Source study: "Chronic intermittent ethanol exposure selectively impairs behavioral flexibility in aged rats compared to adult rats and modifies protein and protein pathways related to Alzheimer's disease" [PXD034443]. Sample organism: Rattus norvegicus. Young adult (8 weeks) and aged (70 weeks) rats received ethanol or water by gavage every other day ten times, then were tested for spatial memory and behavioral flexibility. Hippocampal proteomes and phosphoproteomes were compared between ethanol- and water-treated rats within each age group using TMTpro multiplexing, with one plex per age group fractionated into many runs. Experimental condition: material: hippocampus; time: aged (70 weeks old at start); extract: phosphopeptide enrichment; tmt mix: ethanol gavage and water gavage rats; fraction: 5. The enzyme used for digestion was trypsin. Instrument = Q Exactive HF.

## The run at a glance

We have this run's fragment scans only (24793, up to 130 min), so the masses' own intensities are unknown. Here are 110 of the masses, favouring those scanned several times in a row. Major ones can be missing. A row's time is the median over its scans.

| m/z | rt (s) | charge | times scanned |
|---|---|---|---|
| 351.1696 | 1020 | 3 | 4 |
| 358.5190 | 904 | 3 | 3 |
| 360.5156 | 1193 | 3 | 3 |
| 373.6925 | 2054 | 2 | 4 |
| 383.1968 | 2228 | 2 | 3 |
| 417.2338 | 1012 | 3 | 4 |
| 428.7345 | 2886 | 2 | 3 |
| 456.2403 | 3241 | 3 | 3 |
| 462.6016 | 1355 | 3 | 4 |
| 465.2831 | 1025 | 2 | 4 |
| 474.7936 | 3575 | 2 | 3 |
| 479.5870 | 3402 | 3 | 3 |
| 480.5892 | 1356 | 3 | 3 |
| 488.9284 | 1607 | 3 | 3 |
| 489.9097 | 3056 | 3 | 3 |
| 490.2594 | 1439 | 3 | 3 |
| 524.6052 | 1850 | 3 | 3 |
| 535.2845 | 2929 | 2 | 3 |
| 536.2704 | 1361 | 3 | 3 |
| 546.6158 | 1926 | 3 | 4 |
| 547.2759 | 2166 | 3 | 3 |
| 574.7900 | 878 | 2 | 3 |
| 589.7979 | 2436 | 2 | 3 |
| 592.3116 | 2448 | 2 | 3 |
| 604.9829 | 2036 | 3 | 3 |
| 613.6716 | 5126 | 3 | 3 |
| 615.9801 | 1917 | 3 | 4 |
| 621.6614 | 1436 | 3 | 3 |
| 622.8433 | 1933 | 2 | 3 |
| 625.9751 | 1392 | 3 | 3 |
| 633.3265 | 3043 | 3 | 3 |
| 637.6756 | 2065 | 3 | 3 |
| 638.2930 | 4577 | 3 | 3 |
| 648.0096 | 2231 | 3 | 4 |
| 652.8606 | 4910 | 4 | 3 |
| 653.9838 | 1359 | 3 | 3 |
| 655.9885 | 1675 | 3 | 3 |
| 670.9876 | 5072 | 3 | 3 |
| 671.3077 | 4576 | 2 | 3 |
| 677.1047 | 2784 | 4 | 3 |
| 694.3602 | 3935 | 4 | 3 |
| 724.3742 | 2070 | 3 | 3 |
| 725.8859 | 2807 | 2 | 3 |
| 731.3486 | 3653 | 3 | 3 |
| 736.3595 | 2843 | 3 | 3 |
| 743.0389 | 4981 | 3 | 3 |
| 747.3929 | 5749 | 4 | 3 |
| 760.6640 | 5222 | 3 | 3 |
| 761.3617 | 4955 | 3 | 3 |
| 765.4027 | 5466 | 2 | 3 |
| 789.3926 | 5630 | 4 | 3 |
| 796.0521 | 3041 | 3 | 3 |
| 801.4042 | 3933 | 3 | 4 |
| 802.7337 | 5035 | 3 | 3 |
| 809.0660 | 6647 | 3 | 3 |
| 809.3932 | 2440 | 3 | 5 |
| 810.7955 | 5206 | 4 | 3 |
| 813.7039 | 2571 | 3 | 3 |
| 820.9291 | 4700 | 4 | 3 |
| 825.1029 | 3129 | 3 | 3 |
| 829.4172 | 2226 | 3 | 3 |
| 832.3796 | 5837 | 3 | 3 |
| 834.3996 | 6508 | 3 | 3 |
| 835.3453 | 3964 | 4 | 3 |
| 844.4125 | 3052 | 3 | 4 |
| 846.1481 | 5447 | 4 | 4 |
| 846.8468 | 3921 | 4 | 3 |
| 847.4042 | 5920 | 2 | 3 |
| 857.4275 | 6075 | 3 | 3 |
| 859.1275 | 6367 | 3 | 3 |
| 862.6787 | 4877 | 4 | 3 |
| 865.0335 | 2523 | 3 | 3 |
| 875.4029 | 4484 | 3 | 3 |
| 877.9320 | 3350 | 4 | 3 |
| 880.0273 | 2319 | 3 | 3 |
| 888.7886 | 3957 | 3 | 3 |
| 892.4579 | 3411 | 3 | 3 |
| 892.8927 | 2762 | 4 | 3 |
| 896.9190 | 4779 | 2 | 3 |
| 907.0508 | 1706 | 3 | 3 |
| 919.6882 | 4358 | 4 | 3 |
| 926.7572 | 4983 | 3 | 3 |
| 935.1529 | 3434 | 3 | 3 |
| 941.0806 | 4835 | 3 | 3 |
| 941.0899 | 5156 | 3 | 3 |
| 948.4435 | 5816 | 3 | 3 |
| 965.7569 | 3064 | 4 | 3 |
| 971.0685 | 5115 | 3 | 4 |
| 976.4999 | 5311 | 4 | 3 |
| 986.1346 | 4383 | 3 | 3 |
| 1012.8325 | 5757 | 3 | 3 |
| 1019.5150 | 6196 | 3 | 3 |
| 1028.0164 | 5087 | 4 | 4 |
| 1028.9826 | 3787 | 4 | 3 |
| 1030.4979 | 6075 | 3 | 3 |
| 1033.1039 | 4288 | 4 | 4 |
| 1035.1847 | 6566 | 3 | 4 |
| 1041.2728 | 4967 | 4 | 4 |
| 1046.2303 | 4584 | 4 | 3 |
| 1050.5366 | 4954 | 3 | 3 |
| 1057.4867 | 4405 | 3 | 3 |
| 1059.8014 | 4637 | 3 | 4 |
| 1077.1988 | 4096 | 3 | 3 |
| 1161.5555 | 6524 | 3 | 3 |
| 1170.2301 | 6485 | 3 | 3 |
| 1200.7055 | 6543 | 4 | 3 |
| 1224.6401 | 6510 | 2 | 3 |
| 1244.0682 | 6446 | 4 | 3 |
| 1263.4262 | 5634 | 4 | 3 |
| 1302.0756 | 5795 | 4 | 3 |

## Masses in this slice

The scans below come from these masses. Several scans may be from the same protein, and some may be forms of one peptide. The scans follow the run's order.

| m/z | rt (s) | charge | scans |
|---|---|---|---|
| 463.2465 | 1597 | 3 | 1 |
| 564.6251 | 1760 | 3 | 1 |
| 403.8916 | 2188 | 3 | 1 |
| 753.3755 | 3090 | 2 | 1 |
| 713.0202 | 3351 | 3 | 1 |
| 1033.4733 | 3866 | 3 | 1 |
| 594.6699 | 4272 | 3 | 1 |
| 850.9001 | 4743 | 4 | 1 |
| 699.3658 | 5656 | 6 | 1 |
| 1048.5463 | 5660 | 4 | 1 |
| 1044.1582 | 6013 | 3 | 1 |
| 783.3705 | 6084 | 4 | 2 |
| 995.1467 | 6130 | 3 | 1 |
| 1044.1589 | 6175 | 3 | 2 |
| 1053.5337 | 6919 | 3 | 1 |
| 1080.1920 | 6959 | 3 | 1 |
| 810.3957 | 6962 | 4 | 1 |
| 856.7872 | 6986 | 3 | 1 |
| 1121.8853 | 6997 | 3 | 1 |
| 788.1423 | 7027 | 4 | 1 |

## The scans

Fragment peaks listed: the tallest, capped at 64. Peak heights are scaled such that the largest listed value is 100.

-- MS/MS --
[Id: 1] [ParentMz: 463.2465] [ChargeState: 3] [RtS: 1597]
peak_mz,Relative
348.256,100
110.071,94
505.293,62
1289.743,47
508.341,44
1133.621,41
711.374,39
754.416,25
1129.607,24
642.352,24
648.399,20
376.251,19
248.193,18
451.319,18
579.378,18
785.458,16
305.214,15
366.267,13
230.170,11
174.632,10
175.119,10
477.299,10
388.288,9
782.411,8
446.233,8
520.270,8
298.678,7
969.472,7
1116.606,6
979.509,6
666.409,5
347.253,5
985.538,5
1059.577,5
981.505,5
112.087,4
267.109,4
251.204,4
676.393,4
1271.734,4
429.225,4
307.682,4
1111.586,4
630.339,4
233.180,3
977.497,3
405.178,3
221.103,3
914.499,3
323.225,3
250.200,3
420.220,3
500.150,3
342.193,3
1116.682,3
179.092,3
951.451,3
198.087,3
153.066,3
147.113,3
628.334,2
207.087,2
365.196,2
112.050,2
Identified fragments: immonium H (110.071); internal-EH (267.109); cleaved tag (305.214); a1 (348.256); b1 (376.251); b4^2 (405.178); b6-98^2 (420.220); y1 (451.319); a2 (477.299); b2 (505.293); y2 (508.341); y3 (579.378); b3 (642.352); y4-98 (648.399); b4-98 (711.374); b5-98 (782.411); y5-98 (785.458); y6-98 (914.499)
Rank 1: (+304.21)-AEHS(+79.97)AGK(+304.21) (99%)
Source protein: MAP7 domain-containing protein 2 (Map7d2, D4A4L4)

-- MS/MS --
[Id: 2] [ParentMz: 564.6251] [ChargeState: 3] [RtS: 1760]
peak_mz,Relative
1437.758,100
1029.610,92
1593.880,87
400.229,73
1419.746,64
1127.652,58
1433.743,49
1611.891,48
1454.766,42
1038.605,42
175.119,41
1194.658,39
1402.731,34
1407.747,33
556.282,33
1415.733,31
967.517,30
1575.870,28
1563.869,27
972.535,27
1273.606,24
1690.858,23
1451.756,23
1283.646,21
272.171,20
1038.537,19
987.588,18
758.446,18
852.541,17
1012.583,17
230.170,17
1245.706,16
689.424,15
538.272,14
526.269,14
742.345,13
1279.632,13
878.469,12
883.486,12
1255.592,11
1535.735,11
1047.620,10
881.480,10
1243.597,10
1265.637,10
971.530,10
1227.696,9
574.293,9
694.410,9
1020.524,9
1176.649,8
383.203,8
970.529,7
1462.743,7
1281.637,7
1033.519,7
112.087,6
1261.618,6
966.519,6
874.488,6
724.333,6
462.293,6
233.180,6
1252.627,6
Identified fragments: immonium R-17 (112.087); y1 (175.119); y3-17 (383.203); y3 (400.229); b3^2 (462.293); y5-98 (556.282); y7-98 (742.345); b2 (852.541); b4 (1038.605); b6-98 (1194.658)
Rank 1: (+304.21)-K(+304.21)DADSS(+79.97)PQR (85%); else (+304.21)-K(+304.21)DADS(+79.97)SPQR (10%)
These differ only in where the modification sits.
Source protein: LON peptidase N-terminal domain and ring finger 2 (Lonrf2, D3ZX48)

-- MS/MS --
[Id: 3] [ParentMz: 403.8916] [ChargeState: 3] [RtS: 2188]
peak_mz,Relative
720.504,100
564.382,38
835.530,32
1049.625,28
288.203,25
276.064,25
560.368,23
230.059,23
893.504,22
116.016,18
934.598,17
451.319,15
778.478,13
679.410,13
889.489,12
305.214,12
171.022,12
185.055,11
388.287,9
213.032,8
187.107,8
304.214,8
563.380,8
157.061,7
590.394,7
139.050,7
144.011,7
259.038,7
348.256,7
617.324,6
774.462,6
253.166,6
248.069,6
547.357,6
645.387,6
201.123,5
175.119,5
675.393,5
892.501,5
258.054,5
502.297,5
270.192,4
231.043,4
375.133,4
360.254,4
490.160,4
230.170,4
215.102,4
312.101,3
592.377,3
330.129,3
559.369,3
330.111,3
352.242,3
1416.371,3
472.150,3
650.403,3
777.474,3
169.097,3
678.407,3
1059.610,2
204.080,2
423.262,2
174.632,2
Identified fragments: a2 (248.069); b2-18 (258.054); b2 (276.064); y2^2 (304.214); cleaved tag (305.214); internal-DVD (330.129); y3-17^2 (352.242); b3 (375.133); y1 (451.319); b4-18 (472.150); b4 (490.160); y2-17 (590.394); y3 (720.504); y4 (835.530); y5 (934.598); y6 (1049.625)
Rank 1: C(+57.02)DVDIRK(+304.21) (99%)
Source protein: Actin, cytoplasmic 2 (Actg1, P63259) (or a close relative)

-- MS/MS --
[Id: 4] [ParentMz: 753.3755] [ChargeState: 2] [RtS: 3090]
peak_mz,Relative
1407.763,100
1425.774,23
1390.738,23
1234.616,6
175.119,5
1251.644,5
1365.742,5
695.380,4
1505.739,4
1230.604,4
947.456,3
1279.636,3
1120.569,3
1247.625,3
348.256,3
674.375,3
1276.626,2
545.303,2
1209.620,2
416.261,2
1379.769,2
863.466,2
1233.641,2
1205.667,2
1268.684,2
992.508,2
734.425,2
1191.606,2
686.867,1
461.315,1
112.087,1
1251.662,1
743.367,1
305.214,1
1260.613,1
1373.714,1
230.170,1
Identified fragments: immonium R-17 (112.087); y1 (175.119); cleaved tag (305.214); y3 (416.261); b1 (461.315); y4 (545.303); b4-98 (734.425); y6-98 (743.367); b5-98 (863.466); y8-98 (947.456); b6-98 (992.508); b7-98 (1120.569); b8-98 (1233.641); parent (1505.739)
Rank 1: (+304.21)-RGFS(+79.97)EEQLR (90%)
Source protein: Transgelin-3 (Tagln3, P37805)

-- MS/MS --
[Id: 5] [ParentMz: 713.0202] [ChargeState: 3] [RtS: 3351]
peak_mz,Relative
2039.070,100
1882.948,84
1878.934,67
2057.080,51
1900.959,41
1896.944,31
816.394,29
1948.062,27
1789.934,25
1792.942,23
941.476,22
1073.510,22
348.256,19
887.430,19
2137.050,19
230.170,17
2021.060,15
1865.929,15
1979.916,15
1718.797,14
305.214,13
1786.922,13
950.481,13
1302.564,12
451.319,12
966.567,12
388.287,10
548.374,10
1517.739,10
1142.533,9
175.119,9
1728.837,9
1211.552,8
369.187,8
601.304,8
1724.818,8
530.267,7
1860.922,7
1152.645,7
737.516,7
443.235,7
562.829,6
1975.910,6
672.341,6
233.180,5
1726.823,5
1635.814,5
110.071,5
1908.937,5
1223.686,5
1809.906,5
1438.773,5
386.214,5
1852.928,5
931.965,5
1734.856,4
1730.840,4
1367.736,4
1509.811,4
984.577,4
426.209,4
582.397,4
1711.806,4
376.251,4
Identified fragments: y1 (175.119); cleaved tag (305.214); y4-17 (369.187); y4 (386.214); y5-17 (426.209); y5 (443.235); y6 (530.267); y7 (601.304); y8 (672.341); b1 (737.516); y10 (816.394); y11 (887.430); b3-98 (966.567); y12 (1073.510); y13-98 (1142.533); b4-98 (1152.645); b5-98 (1223.686); y14-98 (1302.564); b7-98 (1367.736); b8-98 (1438.773); b9-98 (1509.811); parent (2137.050)
Rank 1: (+304.21)-K(+304.21)C(+57.02)S(+79.97)WAGSAASGPGGR (99%)
Source protein: MAP7 domain-containing protein 2 (Map7d2, D4A4L4)

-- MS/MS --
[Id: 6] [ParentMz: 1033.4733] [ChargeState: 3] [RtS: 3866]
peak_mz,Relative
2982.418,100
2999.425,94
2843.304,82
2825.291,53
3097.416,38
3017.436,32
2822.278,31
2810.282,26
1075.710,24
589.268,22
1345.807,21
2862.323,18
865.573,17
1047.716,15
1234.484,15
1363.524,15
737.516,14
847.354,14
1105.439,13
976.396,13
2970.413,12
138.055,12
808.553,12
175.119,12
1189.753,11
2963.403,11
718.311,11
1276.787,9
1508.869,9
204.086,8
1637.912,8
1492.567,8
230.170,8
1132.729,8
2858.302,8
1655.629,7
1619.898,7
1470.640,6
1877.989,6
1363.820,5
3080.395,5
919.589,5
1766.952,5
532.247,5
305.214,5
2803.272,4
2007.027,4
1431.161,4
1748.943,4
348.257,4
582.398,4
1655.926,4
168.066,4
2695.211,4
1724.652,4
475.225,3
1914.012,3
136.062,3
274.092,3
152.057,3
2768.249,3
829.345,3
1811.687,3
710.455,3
Identified fragments: y1 (175.119); cleaved tag (305.214); y5 (475.225); y6 (532.247); y7 (589.268); y8 (718.311); b1 (737.516); b2 (808.553); y9-18 (829.345); y9 (847.354); b3 (865.573); y10 (976.396); a5 (1047.716); b5 (1075.710); y11 (1105.439); b6 (1132.729); b7 (1189.753); y12 (1234.484); b8 (1276.787); b9-98 (1345.807); y13 (1363.524); y14 (1492.567); b10-98 (1508.869); b11-98 (1637.912); y15 (1655.629); y16-98 (1724.652); b12-98 (1766.952); y17-98 (1811.687)
Rank 1: (+304.21)-K(+304.21)AGPLGGSS(+79.97)YEEEEEEEGGGGGER (98%)
Source protein: Nectin-1 (Nectin1, A6J3U6)

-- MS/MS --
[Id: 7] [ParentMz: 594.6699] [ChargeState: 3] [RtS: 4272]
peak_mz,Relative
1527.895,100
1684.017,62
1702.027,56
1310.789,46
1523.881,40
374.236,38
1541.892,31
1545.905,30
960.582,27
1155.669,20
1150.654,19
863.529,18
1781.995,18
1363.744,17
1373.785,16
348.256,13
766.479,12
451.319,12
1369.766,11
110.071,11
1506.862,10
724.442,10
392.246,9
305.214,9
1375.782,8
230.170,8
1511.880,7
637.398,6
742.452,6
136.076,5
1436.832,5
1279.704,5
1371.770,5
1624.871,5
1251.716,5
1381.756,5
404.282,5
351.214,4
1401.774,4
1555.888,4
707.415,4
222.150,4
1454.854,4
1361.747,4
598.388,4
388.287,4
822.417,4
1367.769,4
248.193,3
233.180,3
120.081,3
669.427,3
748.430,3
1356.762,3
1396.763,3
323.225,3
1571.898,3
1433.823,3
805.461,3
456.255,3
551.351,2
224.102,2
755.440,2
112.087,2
Identified fragments: immonium R-17 (112.087); immonium F (120.081); cleaved tag (305.214); y1 (451.319); y2 (598.388); y3 (669.427); b4-98 (724.442); y4 (766.479); b4 (822.417); y5 (863.529); y6 (960.582); y9 (1310.789); parent (1781.995)
Rank 1: (+304.21)-S(+79.97)PPRPPPAFK(+304.21) (99%)
Source protein: Reticulon-4 (Rtn4, Q9JK11)

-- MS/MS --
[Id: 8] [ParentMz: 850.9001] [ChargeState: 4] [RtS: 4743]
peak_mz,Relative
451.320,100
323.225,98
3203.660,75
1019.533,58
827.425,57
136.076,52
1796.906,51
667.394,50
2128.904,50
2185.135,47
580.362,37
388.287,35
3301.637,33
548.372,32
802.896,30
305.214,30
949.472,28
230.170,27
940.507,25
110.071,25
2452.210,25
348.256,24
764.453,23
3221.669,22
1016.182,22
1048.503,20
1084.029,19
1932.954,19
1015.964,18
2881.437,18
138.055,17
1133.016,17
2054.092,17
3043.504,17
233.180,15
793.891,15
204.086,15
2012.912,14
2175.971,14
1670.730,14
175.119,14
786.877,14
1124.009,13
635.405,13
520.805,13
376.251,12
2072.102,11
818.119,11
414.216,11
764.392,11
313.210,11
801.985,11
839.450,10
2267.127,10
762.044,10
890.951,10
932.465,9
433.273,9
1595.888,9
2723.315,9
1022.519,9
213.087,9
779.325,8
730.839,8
Identified fragments: immonium H (110.071); cleaved tag (305.214); a1 (348.256); b1 (376.251); y1 (451.320); y2 (548.372); y3 (635.405); b4 (764.392); y13^2 (793.891); b6 (949.472); y15 (1796.906)
Rank 1: (+304.21)-ALC(+57.02)DGQM(+15.99)S(+79.97)PQNPLEEAGGHANADSPK(+304.21) picked at isotope +2 (80%)
Source protein: LON peptidase N-terminal domain and ring finger 2 (Lonrf2, D3ZX48), if the peptide is right

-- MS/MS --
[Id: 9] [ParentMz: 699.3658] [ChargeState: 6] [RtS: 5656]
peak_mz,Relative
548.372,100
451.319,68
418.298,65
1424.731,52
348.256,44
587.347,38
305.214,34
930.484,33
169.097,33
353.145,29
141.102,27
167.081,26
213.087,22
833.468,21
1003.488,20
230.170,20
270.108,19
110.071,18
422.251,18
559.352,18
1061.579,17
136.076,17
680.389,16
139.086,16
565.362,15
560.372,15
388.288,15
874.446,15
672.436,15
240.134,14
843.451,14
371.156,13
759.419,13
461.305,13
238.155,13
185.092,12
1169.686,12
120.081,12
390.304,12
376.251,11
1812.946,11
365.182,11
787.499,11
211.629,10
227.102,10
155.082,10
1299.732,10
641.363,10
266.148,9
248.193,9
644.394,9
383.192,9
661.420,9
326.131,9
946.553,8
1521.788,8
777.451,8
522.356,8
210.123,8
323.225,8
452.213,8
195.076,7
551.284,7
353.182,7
Identified fragments: internal-PAA (240.134); internal-PPA (266.148); cleaved tag (305.214); internal-APPS (353.182); internal-PPST (383.192); a1 (390.304); b1 (418.298); internal-PPAR (422.251); y1 (451.319); y2 (548.372); internal-PPSTPA (551.284); b3 (644.394); y4-18 (672.436); b4 (759.419); y5 (787.499); b5 (874.446); b6 (1003.488); y9 (1169.686); b10 (1424.731); b11 (1521.788); b14 (1812.946)
Rank 1: (+304.21)-LPEDDEPPARPPPPPPAGAS(+79.97)PLAEPAAPPSTPAAPK(+304.21) (85%)
Source protein: Reticulon-4 (Rtn4, Q9JK11)

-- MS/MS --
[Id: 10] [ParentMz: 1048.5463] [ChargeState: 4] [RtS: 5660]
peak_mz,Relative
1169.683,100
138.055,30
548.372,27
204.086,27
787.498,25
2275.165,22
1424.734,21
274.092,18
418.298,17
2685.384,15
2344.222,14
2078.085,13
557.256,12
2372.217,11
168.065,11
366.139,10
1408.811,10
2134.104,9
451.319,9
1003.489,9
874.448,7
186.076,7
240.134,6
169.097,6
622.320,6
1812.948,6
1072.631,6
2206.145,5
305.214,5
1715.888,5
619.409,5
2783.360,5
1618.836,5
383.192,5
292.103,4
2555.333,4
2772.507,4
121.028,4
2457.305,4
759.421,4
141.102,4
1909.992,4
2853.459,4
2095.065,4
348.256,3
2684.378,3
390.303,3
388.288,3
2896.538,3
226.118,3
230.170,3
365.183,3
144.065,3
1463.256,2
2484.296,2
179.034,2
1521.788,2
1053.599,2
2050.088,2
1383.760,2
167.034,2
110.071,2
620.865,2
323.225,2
The same neutral mass as scan 9, in a different charge state and at about the same time. The peaks in common include scan 9's b6, b10, b11, b14, y1, y2, y5 and y9.
Identified fragments: internal-PA-28 (141.102); internal-PA (169.097); internal-PAG (226.118); internal-PAA (240.134); cleaved tag (305.214); internal-PPST (383.192); a1 (390.303); b1 (418.298); y1 (451.319); y2 (548.372); y3 (619.409); y10^2 (620.865); b4 (759.421); y5 (787.498); b5 (874.448); b6 (1003.489); y8 (1072.631); y9 (1169.683); y12 (1408.811); b10 (1424.734); b11 (1521.788); b12 (1618.836); b13 (1715.888); b14 (1812.948); b15 (1909.992); a17 (2050.088); b17 (2078.085); b19 (2206.145); b20-98 (2275.165); b21-98 (2372.217); y24-18 (2555.333); b24-98 (2685.384); b24 (2783.360); b26-98 (2853.459)
Rank 1: (+304.21)-LPEDDEPPARPPPPPPAGAS(+79.97)PLAEPAAPPSTPAAPK(+304.21) (99%)
Source protein: Reticulon-4 (Rtn4, Q9JK11)

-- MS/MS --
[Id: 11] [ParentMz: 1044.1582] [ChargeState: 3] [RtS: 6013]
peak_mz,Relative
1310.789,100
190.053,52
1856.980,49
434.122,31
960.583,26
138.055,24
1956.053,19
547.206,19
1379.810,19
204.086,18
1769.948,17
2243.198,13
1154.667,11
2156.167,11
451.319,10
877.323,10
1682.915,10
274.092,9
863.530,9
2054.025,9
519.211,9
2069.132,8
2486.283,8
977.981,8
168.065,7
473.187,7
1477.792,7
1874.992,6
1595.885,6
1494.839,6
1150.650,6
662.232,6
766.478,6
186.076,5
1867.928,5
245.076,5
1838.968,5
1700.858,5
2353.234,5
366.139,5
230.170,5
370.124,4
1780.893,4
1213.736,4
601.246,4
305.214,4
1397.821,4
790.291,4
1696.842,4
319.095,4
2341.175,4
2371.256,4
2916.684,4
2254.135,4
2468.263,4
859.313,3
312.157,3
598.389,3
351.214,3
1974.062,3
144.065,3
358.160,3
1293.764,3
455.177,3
Compared with scan 7, this peptide measures about 1348.46 Da heavier. The peaks in common include that scan's y1, y2, y4, y5, y6 and y9.
Identified fragments: b1 (190.053); internal-ED (245.076); cleaved tag (305.214); b2 (319.095); internal-PPR (351.214); internal-EDI (358.160); b3-64 (370.124); b3 (434.122); y1 (451.319); internal-EDID (473.187); a4 (519.211); b4 (547.206); y2 (598.389); b5 (662.232); y4 (766.478); b6 (790.291); b7-18 (859.313); y5 (863.530); b7 (877.323); y6 (960.583); y15^2 (977.981); y8 (1213.736); y9-17 (1293.764); y9 (1310.789); y10-98 (1379.810); y10 (1477.792); y11-98 (1494.839); y12-98 (1595.885); y13-98 (1682.915); y14-98 (1769.948); y13 (1780.893); y15-98 (1856.980); y14 (1867.928); y16-98 (1956.053); y16 (2054.025); y17-98 (2069.132); y18-98 (2156.167); y19-98 (2243.198); y18 (2254.135); y19 (2341.175); y20-98 (2371.256); y21-98 (2486.283)
Rank 1: (+42.01)-M(+15.99)EDIDQSSLVSSSTDS(+79.97)PPRPPPAFK(+304.21) (95%)
Source protein: Reticulon-4 (Rtn4, Q9JK11)

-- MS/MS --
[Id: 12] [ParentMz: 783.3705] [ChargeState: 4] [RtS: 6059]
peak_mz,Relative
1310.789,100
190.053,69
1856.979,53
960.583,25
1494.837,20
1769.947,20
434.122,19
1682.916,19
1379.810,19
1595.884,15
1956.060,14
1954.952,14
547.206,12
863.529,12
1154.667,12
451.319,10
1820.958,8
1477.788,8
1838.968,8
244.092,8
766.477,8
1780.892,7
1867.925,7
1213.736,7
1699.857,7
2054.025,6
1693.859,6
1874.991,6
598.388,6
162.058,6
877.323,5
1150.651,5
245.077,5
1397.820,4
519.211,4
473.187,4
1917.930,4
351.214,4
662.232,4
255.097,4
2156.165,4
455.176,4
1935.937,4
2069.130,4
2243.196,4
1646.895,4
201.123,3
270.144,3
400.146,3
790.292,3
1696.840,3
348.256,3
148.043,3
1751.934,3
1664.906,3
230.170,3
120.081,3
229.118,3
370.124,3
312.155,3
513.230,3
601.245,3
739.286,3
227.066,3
Same neutral mass as scan 11, at another charge. Shared peaks include scan 11's y5, y6, y8, y9, y10, y13, y14 and y16.
Identified fragments: immonium F (120.081); a1 (162.058); b1 (190.053); internal-SL (201.123); internal-ED-18 (227.066); internal-DI (229.118); internal-DQ (244.092); internal-ED (245.077); b2-64 (255.097); internal-PPR (351.214); b3-64 (370.124); b3 (434.122); y1 (451.319); internal-EDID (473.187); a4 (519.211); b4 (547.206); y2 (598.388); b5 (662.232); y4 (766.477); b6 (790.292); y5 (863.529); b7 (877.323); y6 (960.583); y8 (1213.736); y9 (1310.789); y10-98 (1379.810); y10 (1477.788); y11-98 (1494.837); y12-98 (1595.884); y13-98 (1682.916); y12 (1693.859); y14-98 (1769.947); y13 (1780.892); y15-98 (1856.979); y14 (1867.925); y15 (1954.952); y16-98 (1956.060); y16 (2054.025); y17-98 (2069.130); y18-98 (2156.165); y19-98 (2243.196)
Rank 1: (+42.01)-M(+15.99)EDIDQSSLVSSSTDS(+79.97)PPRPPPAFK(+304.21) (80%); else (+42.01)-M(+15.99)EDIDQSSLVSSST(+79.97)DSPPRPPPAFK(+304.21) (5%); else (+42.01)-M(+15.99)EDIDQSSLVSSS(+79.97)TDSPPRPPPAFK(+304.21) (5%)
These differ only in where the modification sits.
Source protein: Reticulon-4 (Rtn4, Q9JK11)

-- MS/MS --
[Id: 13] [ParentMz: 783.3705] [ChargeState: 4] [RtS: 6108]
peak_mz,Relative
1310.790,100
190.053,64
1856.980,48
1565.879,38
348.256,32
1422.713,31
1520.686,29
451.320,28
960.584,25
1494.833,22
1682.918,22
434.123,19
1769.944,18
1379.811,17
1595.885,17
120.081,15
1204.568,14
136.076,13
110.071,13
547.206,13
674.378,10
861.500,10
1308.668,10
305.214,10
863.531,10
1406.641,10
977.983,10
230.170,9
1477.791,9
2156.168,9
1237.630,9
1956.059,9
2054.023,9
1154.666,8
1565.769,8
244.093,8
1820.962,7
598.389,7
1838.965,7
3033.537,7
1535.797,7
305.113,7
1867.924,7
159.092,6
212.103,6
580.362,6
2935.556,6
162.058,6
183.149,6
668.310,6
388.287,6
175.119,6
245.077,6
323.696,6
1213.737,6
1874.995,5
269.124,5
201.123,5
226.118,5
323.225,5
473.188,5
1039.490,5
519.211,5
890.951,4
Same neutral mass as scan 11, at another charge, but 2 min later. Shared peaks include scan 11's y5, y6, y8, y9, y10, y14, y15^2 and y16.
Identified fragments: immonium F (120.081); a1 (162.058); b1 (190.053); internal-SL (201.123); internal-DQ (244.093); internal-ED (245.077); cleaved tag (305.214); b3 (434.123); y1 (451.320); internal-EDID (473.188); a4 (519.211); b4 (547.206); y2 (598.389); y5 (863.531); y13^2 (890.951); y6 (960.584); y15^2 (977.983); y8 (1213.737); y9 (1310.790); y10-98 (1379.811); y10 (1477.791); y11-98 (1494.833); y12-98 (1595.885); y13-98 (1682.918); y14-98 (1769.944); y15-98 (1856.980); y14 (1867.924); y16-98 (1956.059); y16 (2054.023); y18-98 (2156.168)
Rank 1: (+42.01)-M(+15.99)EDIDQSSLVSSSTDS(+79.97)PPRPPPAFK(+304.21) (95%)
Source protein: Reticulon-4 (Rtn4, Q9JK11)

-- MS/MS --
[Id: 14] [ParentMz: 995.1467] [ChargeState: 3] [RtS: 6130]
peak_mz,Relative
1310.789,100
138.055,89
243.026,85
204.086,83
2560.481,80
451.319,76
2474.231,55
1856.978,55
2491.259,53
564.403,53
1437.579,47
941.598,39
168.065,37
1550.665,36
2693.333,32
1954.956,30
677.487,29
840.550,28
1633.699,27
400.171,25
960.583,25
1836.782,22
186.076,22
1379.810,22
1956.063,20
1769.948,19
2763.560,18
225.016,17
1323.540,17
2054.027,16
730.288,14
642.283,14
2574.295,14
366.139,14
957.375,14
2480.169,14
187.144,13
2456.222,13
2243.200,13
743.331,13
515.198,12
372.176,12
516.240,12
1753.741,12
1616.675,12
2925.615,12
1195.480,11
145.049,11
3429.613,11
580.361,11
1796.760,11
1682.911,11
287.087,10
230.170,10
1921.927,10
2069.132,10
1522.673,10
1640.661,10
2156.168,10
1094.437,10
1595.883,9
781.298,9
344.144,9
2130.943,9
Against scan 11, the neutral mass is about 147.03 Da lighter. Shared peaks include that scan's y1, y6, y9 and y16. Moved by the same mass: scan 11's b3 to 287.087 (b2 here), b4 to 400.171 (b3 here), b5 to 515.198 (b4 here), b7 to 730.288 (b6 here).
Identified fragments: b2 (287.087); internal-DID (344.144); a3 (372.176); b3 (400.171); y1 (451.319); b4 (515.198); b6 (730.288); y6 (960.583); y9 (1310.789); y10-98 (1379.810); y12-98 (1595.883); y13-98 (1682.911); y14-98 (1769.948); y15-98 (1856.978); y15 (1954.956); y16-98 (1956.063); y16 (2054.027); y17-98 (2069.132); y18-98 (2156.168); y19-98 (2243.200)
Rank 1: (+42.01)-EDIDQSSLVSSSTDS(+79.97)PPRPPPAFK(+304.21) (95%)
Source protein: Reticulon-4 (Rtn4, Q9JK11)

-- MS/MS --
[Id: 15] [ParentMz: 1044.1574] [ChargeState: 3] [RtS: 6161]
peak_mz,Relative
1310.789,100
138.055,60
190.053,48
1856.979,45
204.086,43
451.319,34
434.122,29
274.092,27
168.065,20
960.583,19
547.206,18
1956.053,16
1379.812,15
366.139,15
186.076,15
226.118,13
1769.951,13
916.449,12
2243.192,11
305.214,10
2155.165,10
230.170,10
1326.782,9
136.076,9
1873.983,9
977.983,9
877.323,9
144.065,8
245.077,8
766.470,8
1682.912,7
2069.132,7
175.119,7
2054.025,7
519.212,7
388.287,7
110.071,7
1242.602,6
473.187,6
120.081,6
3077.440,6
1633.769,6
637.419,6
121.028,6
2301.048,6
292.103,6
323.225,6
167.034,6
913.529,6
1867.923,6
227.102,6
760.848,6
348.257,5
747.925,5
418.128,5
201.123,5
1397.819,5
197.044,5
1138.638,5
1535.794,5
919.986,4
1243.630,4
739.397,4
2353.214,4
The same precursor as scan 11, but 2 min later. Recurring here: that scan's b7, y1, y4, y6, y9, y14, y15^2 and y16.
Identified fragments: immonium F (120.081); b1 (190.053); internal-SL (201.123); internal-ED (245.077); cleaved tag (305.214); b3 (434.122); y1 (451.319); internal-EDID (473.187); a4 (519.212); b4 (547.206); y10^2 (739.397); y11-98^2 (747.925); y4 (766.470); b7 (877.323); y6 (960.583); y15^2 (977.983); y9 (1310.789); y10-98 (1379.812); y13-98 (1682.912); y14-98 (1769.951); y15-98 (1856.979); y14 (1867.923); y16-98 (1956.053); y16 (2054.025); y17-98 (2069.132); y19-98 (2243.192)
Rank 1: (+42.01)-M(+15.99)EDIDQSSLVSSSTDS(+79.97)PPRPPPAFK(+304.21) (99%)
Source protein: Reticulon-4 (Rtn4, Q9JK11)

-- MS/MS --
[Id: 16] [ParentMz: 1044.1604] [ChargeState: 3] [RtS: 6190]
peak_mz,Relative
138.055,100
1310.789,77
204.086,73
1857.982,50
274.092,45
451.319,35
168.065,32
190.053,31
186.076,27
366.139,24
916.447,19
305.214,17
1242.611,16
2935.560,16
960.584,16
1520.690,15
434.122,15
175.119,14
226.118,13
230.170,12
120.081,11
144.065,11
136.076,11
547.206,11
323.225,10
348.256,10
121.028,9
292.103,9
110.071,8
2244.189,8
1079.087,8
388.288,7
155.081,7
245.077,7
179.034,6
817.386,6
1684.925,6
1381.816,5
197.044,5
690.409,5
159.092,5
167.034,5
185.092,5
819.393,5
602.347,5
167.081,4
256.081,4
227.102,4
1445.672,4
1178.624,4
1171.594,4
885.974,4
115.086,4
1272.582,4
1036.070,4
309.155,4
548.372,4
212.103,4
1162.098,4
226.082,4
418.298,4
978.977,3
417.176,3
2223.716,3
Same neutral mass as scan 13, in a different charge state. Shared peaks include scan 13's b1, b3, b4, y1, y6 and y9.
Identified fragments: immonium F (120.081); b1 (190.053); cleaved tag (305.214); b3 (434.122); y1 (451.319); b4 (547.206); y10-98^2 (690.409); y6 (960.584); y9 (1310.789)
Rank 1: (+42.01)-M(+15.99)EDIDQSSLVSSSTDS(+79.97)PPRPPPAFK(+304.21) (85%)
Source protein: Reticulon-4 (Rtn4, Q9JK11)

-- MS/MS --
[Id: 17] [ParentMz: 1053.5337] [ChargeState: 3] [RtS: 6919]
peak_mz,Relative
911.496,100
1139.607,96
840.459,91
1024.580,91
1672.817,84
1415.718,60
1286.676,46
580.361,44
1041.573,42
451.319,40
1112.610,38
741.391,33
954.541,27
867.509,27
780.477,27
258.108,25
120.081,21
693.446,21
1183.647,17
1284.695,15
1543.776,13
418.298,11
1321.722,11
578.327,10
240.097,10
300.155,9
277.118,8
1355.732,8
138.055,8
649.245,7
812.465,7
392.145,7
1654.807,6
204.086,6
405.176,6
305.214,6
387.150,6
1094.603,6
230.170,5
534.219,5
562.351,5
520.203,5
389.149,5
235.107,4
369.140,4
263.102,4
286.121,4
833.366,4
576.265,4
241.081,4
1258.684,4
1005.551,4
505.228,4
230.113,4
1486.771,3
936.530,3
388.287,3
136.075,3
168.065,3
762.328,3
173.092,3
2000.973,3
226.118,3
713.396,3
Identified fragments: immonium F (120.081); immonium Y (136.075); internal-AT (173.092); internal-AAS (230.113); internal-DF-28 (235.107); internal-EQ-18 (240.097); internal-EQ (258.108); internal-DF (263.102); internal-FE (277.118); internal-ALD (300.155); cleaved tag (305.214); internal-EQE-18 (369.140); internal-EQE (387.150); internal-QEM (389.149); internal-DFE (392.145); internal-FEQ (405.176); b1 (418.298); y1 (451.319); internal-LDFE (505.228); internal-DFEQ (520.203); internal-FEQE (534.219); y2-18 (562.351); b2 (578.327); y2 (580.361); y3 (693.446); a3 (713.396); b3 (741.391); y4 (780.477); a4 (812.465); b4 (840.459); y5 (867.509); b5 (911.496); y6-18 (936.530); y6 (954.541); b6 (1024.580); y7 (1041.573); y8-18 (1094.603); y8 (1112.610); b7 (1139.607); y9 (1183.647); a8 (1258.684); y10 (1284.695); b8 (1286.676); y11 (1355.732); b9 (1415.718); y12 (1486.771); b10 (1543.776); b11-18 (1654.807); b11 (1672.817)
Rank 1: (+304.21)-LC(+57.02)YVALDFEQEMATAASSSSLEK(+304.21) (99%)
Source protein: Actin, cytoplasmic 2 (Actg1, P63259) (or a close relative)

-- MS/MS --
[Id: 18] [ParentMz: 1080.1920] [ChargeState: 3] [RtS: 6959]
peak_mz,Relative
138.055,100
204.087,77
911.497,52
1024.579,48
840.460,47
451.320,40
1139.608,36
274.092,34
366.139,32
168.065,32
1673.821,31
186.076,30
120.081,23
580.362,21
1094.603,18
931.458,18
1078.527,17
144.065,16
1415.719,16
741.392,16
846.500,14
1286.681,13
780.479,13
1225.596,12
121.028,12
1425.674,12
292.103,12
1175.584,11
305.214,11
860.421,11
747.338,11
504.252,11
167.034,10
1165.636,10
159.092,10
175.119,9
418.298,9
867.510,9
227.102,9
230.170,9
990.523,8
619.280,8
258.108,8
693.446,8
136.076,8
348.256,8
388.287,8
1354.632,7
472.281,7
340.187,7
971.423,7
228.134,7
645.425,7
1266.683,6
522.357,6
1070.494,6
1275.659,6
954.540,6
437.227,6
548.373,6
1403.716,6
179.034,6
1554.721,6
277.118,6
Relative to scan 17, the neutral mass is about 79.97 Da heavier. Shared peaks include that scan's b8, b9, y1, y2, y3, y4, y5 and y6.
Identified fragments: immonium F (120.081); immonium Y (136.076); cleaved tag (305.214); b1 (418.298); y1 (451.320); y2 (580.362); y3 (693.446); b3 (741.392); y4 (780.479); b4 (840.460); y5 (867.510); b5 (911.497); y6 (954.540); b6 (1024.579); y8-98 (1094.603); b7 (1139.608); y9-98 (1165.636); y10-98 (1266.683); b8 (1286.681); b9 (1415.719)
Rank 1: (+304.21)-LC(+57.02)YVALDFEQEMATAAS(+79.97)SSSLEK(+304.21) (95%)
Source protein: Actin, cytoplasmic 2 (Actg1, P63259) (or a close relative)

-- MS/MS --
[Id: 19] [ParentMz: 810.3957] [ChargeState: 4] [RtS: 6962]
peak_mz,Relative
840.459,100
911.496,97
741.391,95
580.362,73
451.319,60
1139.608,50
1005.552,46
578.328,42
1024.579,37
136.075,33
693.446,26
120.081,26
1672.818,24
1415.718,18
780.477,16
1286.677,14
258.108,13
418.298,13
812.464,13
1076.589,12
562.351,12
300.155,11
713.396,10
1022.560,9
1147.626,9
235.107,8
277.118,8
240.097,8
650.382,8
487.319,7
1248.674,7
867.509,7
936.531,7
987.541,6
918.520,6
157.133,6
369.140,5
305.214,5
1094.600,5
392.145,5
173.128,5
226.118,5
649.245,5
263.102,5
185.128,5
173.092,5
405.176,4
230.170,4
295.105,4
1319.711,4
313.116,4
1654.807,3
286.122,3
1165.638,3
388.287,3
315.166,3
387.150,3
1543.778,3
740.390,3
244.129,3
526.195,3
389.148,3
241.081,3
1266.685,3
Same neutral mass as scan 18, in a different charge state and at about the same time. A modification may sit on another residue here, which would move the fragments between the two sites. Recurring here: scan 18's b7, b8, b9, y1, y2, y3, y4 and y5.
Identified fragments: immonium F (120.081); immonium Y (136.075); internal-AL-28 (157.133); internal-AT (173.092); internal-AL (185.128); internal-ATA-18 (226.118); internal-DF-28 (235.107); internal-EQ-18 (240.097); internal-ATA (244.129); internal-EQ (258.108); internal-DF (263.102); internal-FE (277.118); internal-ALD (300.155); cleaved tag (305.214); internal-ATAA (315.166); internal-EQE-18 (369.140); internal-EQE (387.150); internal-QEM (389.148); internal-DFE (392.145); internal-FEQ (405.176); b1 (418.298); y1 (451.319); y2-18 (562.351); b2 (578.328); y2 (580.362); y3 (693.446); a3 (713.396); b3 (741.391); y4 (780.477); a4 (812.464); b4 (840.459); y5 (867.509); b5 (911.496); y6-98 (936.531); b6 (1024.579); y8-98 (1094.600); b7 (1139.608); y9-98 (1165.638); y10-98 (1266.685); b8 (1286.677); b9 (1415.718); b10 (1543.778); b11-18 (1654.807); b11 (1672.818)
Rank 1: (+304.21)-LC(+57.02)YVALDFEQEMATAASS(+79.97)SSLEK(+304.21) (75%); else (+304.21)-LC(+57.02)YVALDFEQEMATAAS(+79.97)SSSLEK(+304.21) (20%)
These differ only in where the modification sits.
Source protein: Actin, cytoplasmic 2 (Actg1, P63259) (or a close relative)

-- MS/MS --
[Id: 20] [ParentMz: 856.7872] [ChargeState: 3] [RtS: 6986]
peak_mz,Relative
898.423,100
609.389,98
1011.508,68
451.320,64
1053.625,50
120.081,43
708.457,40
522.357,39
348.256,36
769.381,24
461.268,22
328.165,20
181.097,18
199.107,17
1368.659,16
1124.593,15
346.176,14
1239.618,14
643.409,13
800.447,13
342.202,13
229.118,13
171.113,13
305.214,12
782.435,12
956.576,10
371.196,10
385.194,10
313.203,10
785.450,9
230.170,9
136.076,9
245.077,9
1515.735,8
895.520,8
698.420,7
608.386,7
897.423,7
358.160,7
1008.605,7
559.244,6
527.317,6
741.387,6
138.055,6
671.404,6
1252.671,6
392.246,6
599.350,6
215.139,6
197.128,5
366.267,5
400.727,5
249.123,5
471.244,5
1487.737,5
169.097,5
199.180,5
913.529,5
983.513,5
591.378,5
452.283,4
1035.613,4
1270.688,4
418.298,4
Identified fragments: immonium F (120.081); internal-PT-28 (171.113); internal-PT-18 (181.097); internal-PT (199.107); internal-ID (229.118); internal-DE (245.077); internal-TF (249.123); cleaved tag (305.214); internal-FPT-18 (328.165); internal-IID (342.202); internal-FPT (346.176); internal-IDE (358.160); b1 (392.246); y1 (451.320); b2-98 (461.268); internal-EIID (471.244); y2 (522.357); y7^2 (527.317); b2 (559.244); y3-18 (591.378); y3 (609.389); b4-98 (671.404); y4 (708.457); a4 (741.387); b4 (769.381); b5-98 (800.447); b5 (898.423); b6-98 (913.529); y6 (956.576); a6 (983.513); b6 (1011.508); y7-18 (1035.613); y7 (1053.625); b7 (1124.593); b8 (1239.618); b9-98 (1270.688); b9 (1368.659); a10 (1487.737); b10 (1515.735)
Rank 1: (+304.21)-SS(+79.97)PIEIIDEFPTFVSAK(+304.21) (98%)
Source protein: Reticulon-4 (Rtn4, Q9JK11)

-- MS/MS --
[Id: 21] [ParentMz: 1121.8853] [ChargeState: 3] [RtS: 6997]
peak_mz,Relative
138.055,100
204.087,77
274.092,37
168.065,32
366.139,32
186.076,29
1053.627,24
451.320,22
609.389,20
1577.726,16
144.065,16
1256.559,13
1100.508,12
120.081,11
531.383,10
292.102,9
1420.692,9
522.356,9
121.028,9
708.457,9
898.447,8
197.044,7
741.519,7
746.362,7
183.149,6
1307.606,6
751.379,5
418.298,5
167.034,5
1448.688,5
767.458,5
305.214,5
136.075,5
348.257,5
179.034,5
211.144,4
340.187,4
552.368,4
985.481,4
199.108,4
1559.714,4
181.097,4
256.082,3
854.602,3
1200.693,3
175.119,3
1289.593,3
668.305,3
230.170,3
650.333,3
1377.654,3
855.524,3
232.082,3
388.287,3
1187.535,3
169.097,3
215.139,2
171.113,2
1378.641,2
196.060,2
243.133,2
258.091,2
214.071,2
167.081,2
Against scan 20, this peptide measures about 795.29 Da heavier. The peaks in common include scan 20's y1, y2, y3, y4 and y7. Moved by the same mass: that scan's b1 to 1187.535 (b8 here).
Identified fragments: immonium F (120.081); cleaved tag (305.214); internal-PIE (340.187); y1 (451.320); y2 (522.356); y3 (609.389); b3 (650.333); y4 (708.457); b4 (751.379); y5 (855.524); b5 (898.447); b6 (985.481); y7 (1053.627); b7 (1100.508); b8 (1187.535); y8 (1200.693); b9-98 (1256.559)
Rank 1: (+304.21)-ESETFSDSS(+79.97)PIEIIDEFPTFVSAK(+304.21) (95%)
Source protein: Reticulon-4 (Rtn4, Q9JK11)

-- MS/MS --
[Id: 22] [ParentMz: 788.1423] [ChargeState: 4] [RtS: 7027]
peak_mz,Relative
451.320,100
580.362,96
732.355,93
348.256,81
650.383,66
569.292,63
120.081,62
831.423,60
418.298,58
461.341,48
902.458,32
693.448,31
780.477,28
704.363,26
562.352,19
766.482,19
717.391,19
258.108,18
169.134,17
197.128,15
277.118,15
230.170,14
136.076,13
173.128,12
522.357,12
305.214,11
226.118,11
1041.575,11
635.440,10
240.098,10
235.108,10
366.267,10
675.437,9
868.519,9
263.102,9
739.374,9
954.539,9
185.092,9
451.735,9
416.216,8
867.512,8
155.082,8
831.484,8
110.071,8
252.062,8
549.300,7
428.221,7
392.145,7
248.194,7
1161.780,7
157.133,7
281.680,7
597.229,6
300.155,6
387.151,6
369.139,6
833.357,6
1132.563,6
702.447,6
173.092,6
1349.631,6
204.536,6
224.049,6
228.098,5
Against scan 17, the neutral mass is about 9.04 Da lighter. Recurring here: scan 17's b1, y1, y2, y3, y4, y5, y6 and y7. Shifted by that mass: that scan's b2 to 569.292, b3 to 732.355, b4 to 831.423, b5 to 902.458.
Identified fragments: immonium F (120.081); immonium Y (136.076); internal-AT-18 (155.082); internal-AT (173.092); internal-DF-28 (235.108); internal-EQ-18 (240.098); internal-EQ (258.108); internal-DF (263.102); internal-FE (277.118); y2-18^2 (281.680); internal-ALD (300.155); cleaved tag (305.214); internal-EQE-18 (369.139); internal-EQE (387.151); internal-DFE (392.145); b1 (418.298); y1 (451.320); y2-18 (562.352); b2 (569.292); y2 (580.362); y3-18 (675.437); y3 (693.448); a3 (704.363); b3 (732.355); y4 (780.477); b4 (831.423); y5 (867.512); b5 (902.458); y6 (954.539); y7 (1041.575)
Rank 1: (+304.21)-LC(+47.98)YVALDFEQEMATAASSSSLEK(+304.21) (90%)
Source protein: Actin, cytoplasmic 2 (Actg1, P63259) (or a close relative)

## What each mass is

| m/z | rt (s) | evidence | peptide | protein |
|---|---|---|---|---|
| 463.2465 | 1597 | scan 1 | (+304.21)-AEHS(+79.97)AGK(+304.21) | Map7d2 |
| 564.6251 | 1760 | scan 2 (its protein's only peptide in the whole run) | (+304.21)-K(+304.21)DADSS(+79.97)PQR (site uncertain) | Lonrf2 (rests on one peptide) |
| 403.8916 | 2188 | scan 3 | C(+57.02)DVDIRK(+304.21) | Actg1 (or a close relative) |
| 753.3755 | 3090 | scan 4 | (+304.21)-RGFS(+79.97)EEQLR | Tagln3 |
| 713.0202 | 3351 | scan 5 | (+304.21)-K(+304.21)C(+57.02)S(+79.97)WAGSAASGPGGR | Map7d2 |
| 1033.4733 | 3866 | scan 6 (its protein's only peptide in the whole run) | (+304.21)-K(+304.21)AGPLGGSS(+79.97)YEEEEEEEGGGGGER | Nectin1 (rests on one peptide) |
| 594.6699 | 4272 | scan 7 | (+304.21)-S(+79.97)PPRPPPAFK(+304.21) | Rtn4 |
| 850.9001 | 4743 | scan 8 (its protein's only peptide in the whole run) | (+304.21)-ALC(+57.02)DGQM(+15.99)S(+79.97)PQNPLEEAGGHANADSPK(+304.21) picked at isotope +2 (uncertain) | Lonrf2, if the peptide is right (rests on one peptide) |
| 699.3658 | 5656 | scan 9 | (+304.21)-LPEDDEPPARPPPPPPAGAS(+79.97)PLAEPAAPPSTPAAPK(+304.21) | Rtn4 |
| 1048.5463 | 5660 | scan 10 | (+304.21)-LPEDDEPPARPPPPPPAGAS(+79.97)PLAEPAAPPSTPAAPK(+304.21) | Rtn4 |
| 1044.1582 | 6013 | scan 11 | (+42.01)-M(+15.99)EDIDQSSLVSSSTDS(+79.97)PPRPPPAFK(+304.21) | Rtn4 |
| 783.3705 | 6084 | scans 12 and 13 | (+42.01)-M(+15.99)EDIDQSSLVSSSTDS(+79.97)PPRPPPAFK(+304.21) | Rtn4 |
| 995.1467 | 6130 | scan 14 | (+42.01)-EDIDQSSLVSSSTDS(+79.97)PPRPPPAFK(+304.21) | Rtn4 |
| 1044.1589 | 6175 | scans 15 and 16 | (+42.01)-M(+15.99)EDIDQSSLVSSSTDS(+79.97)PPRPPPAFK(+304.21) | Rtn4 |
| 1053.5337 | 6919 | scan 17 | (+304.21)-LC(+57.02)YVALDFEQEMATAASSSSLEK(+304.21) | Actg1 (or a close relative) |
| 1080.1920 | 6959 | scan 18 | (+304.21)-LC(+57.02)YVALDFEQEMATAAS(+79.97)SSSLEK(+304.21) | Actg1 (or a close relative) |
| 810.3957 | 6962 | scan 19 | (+304.21)-LC(+57.02)YVALDFEQEMATAASS(+79.97)SSLEK(+304.21) (site uncertain) | Actg1 (or a close relative) |
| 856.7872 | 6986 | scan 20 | (+304.21)-SS(+79.97)PIEIIDEFPTFVSAK(+304.21) | Rtn4 |
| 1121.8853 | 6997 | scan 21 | (+304.21)-ESETFSDSS(+79.97)PIEIIDEFPTFVSAK(+304.21) | Rtn4 |
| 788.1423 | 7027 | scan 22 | (+304.21)-LC(+47.98)YVALDFEQEMATAASSSSLEK(+304.21) | Actg1 (or a close relative) |

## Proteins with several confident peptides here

- Scans 1 and 5: 2 peptides of MAP7 domain-containing protein 2 (Map7d2, D4A4L4). These scans cover residues 150-164 and 416-422 of its 763 residues.
- Scans 3, 17, 18, 19 and 22: 2 peptides of Actin, cytoplasmic 2 (Actg1, P63259). These scans cover residues 216-238 and 285-291 of its 375 residues. Each could also come from a close relative.
- Scans 7, 9, 10, 11, 12, 13, 14, 15, 16, 20 and 21: 6 peptides of Reticulon-4 (Rtn4, Q9JK11). These scans cover residues 1-25, 130-165 and 829-852 of its 1163 residues.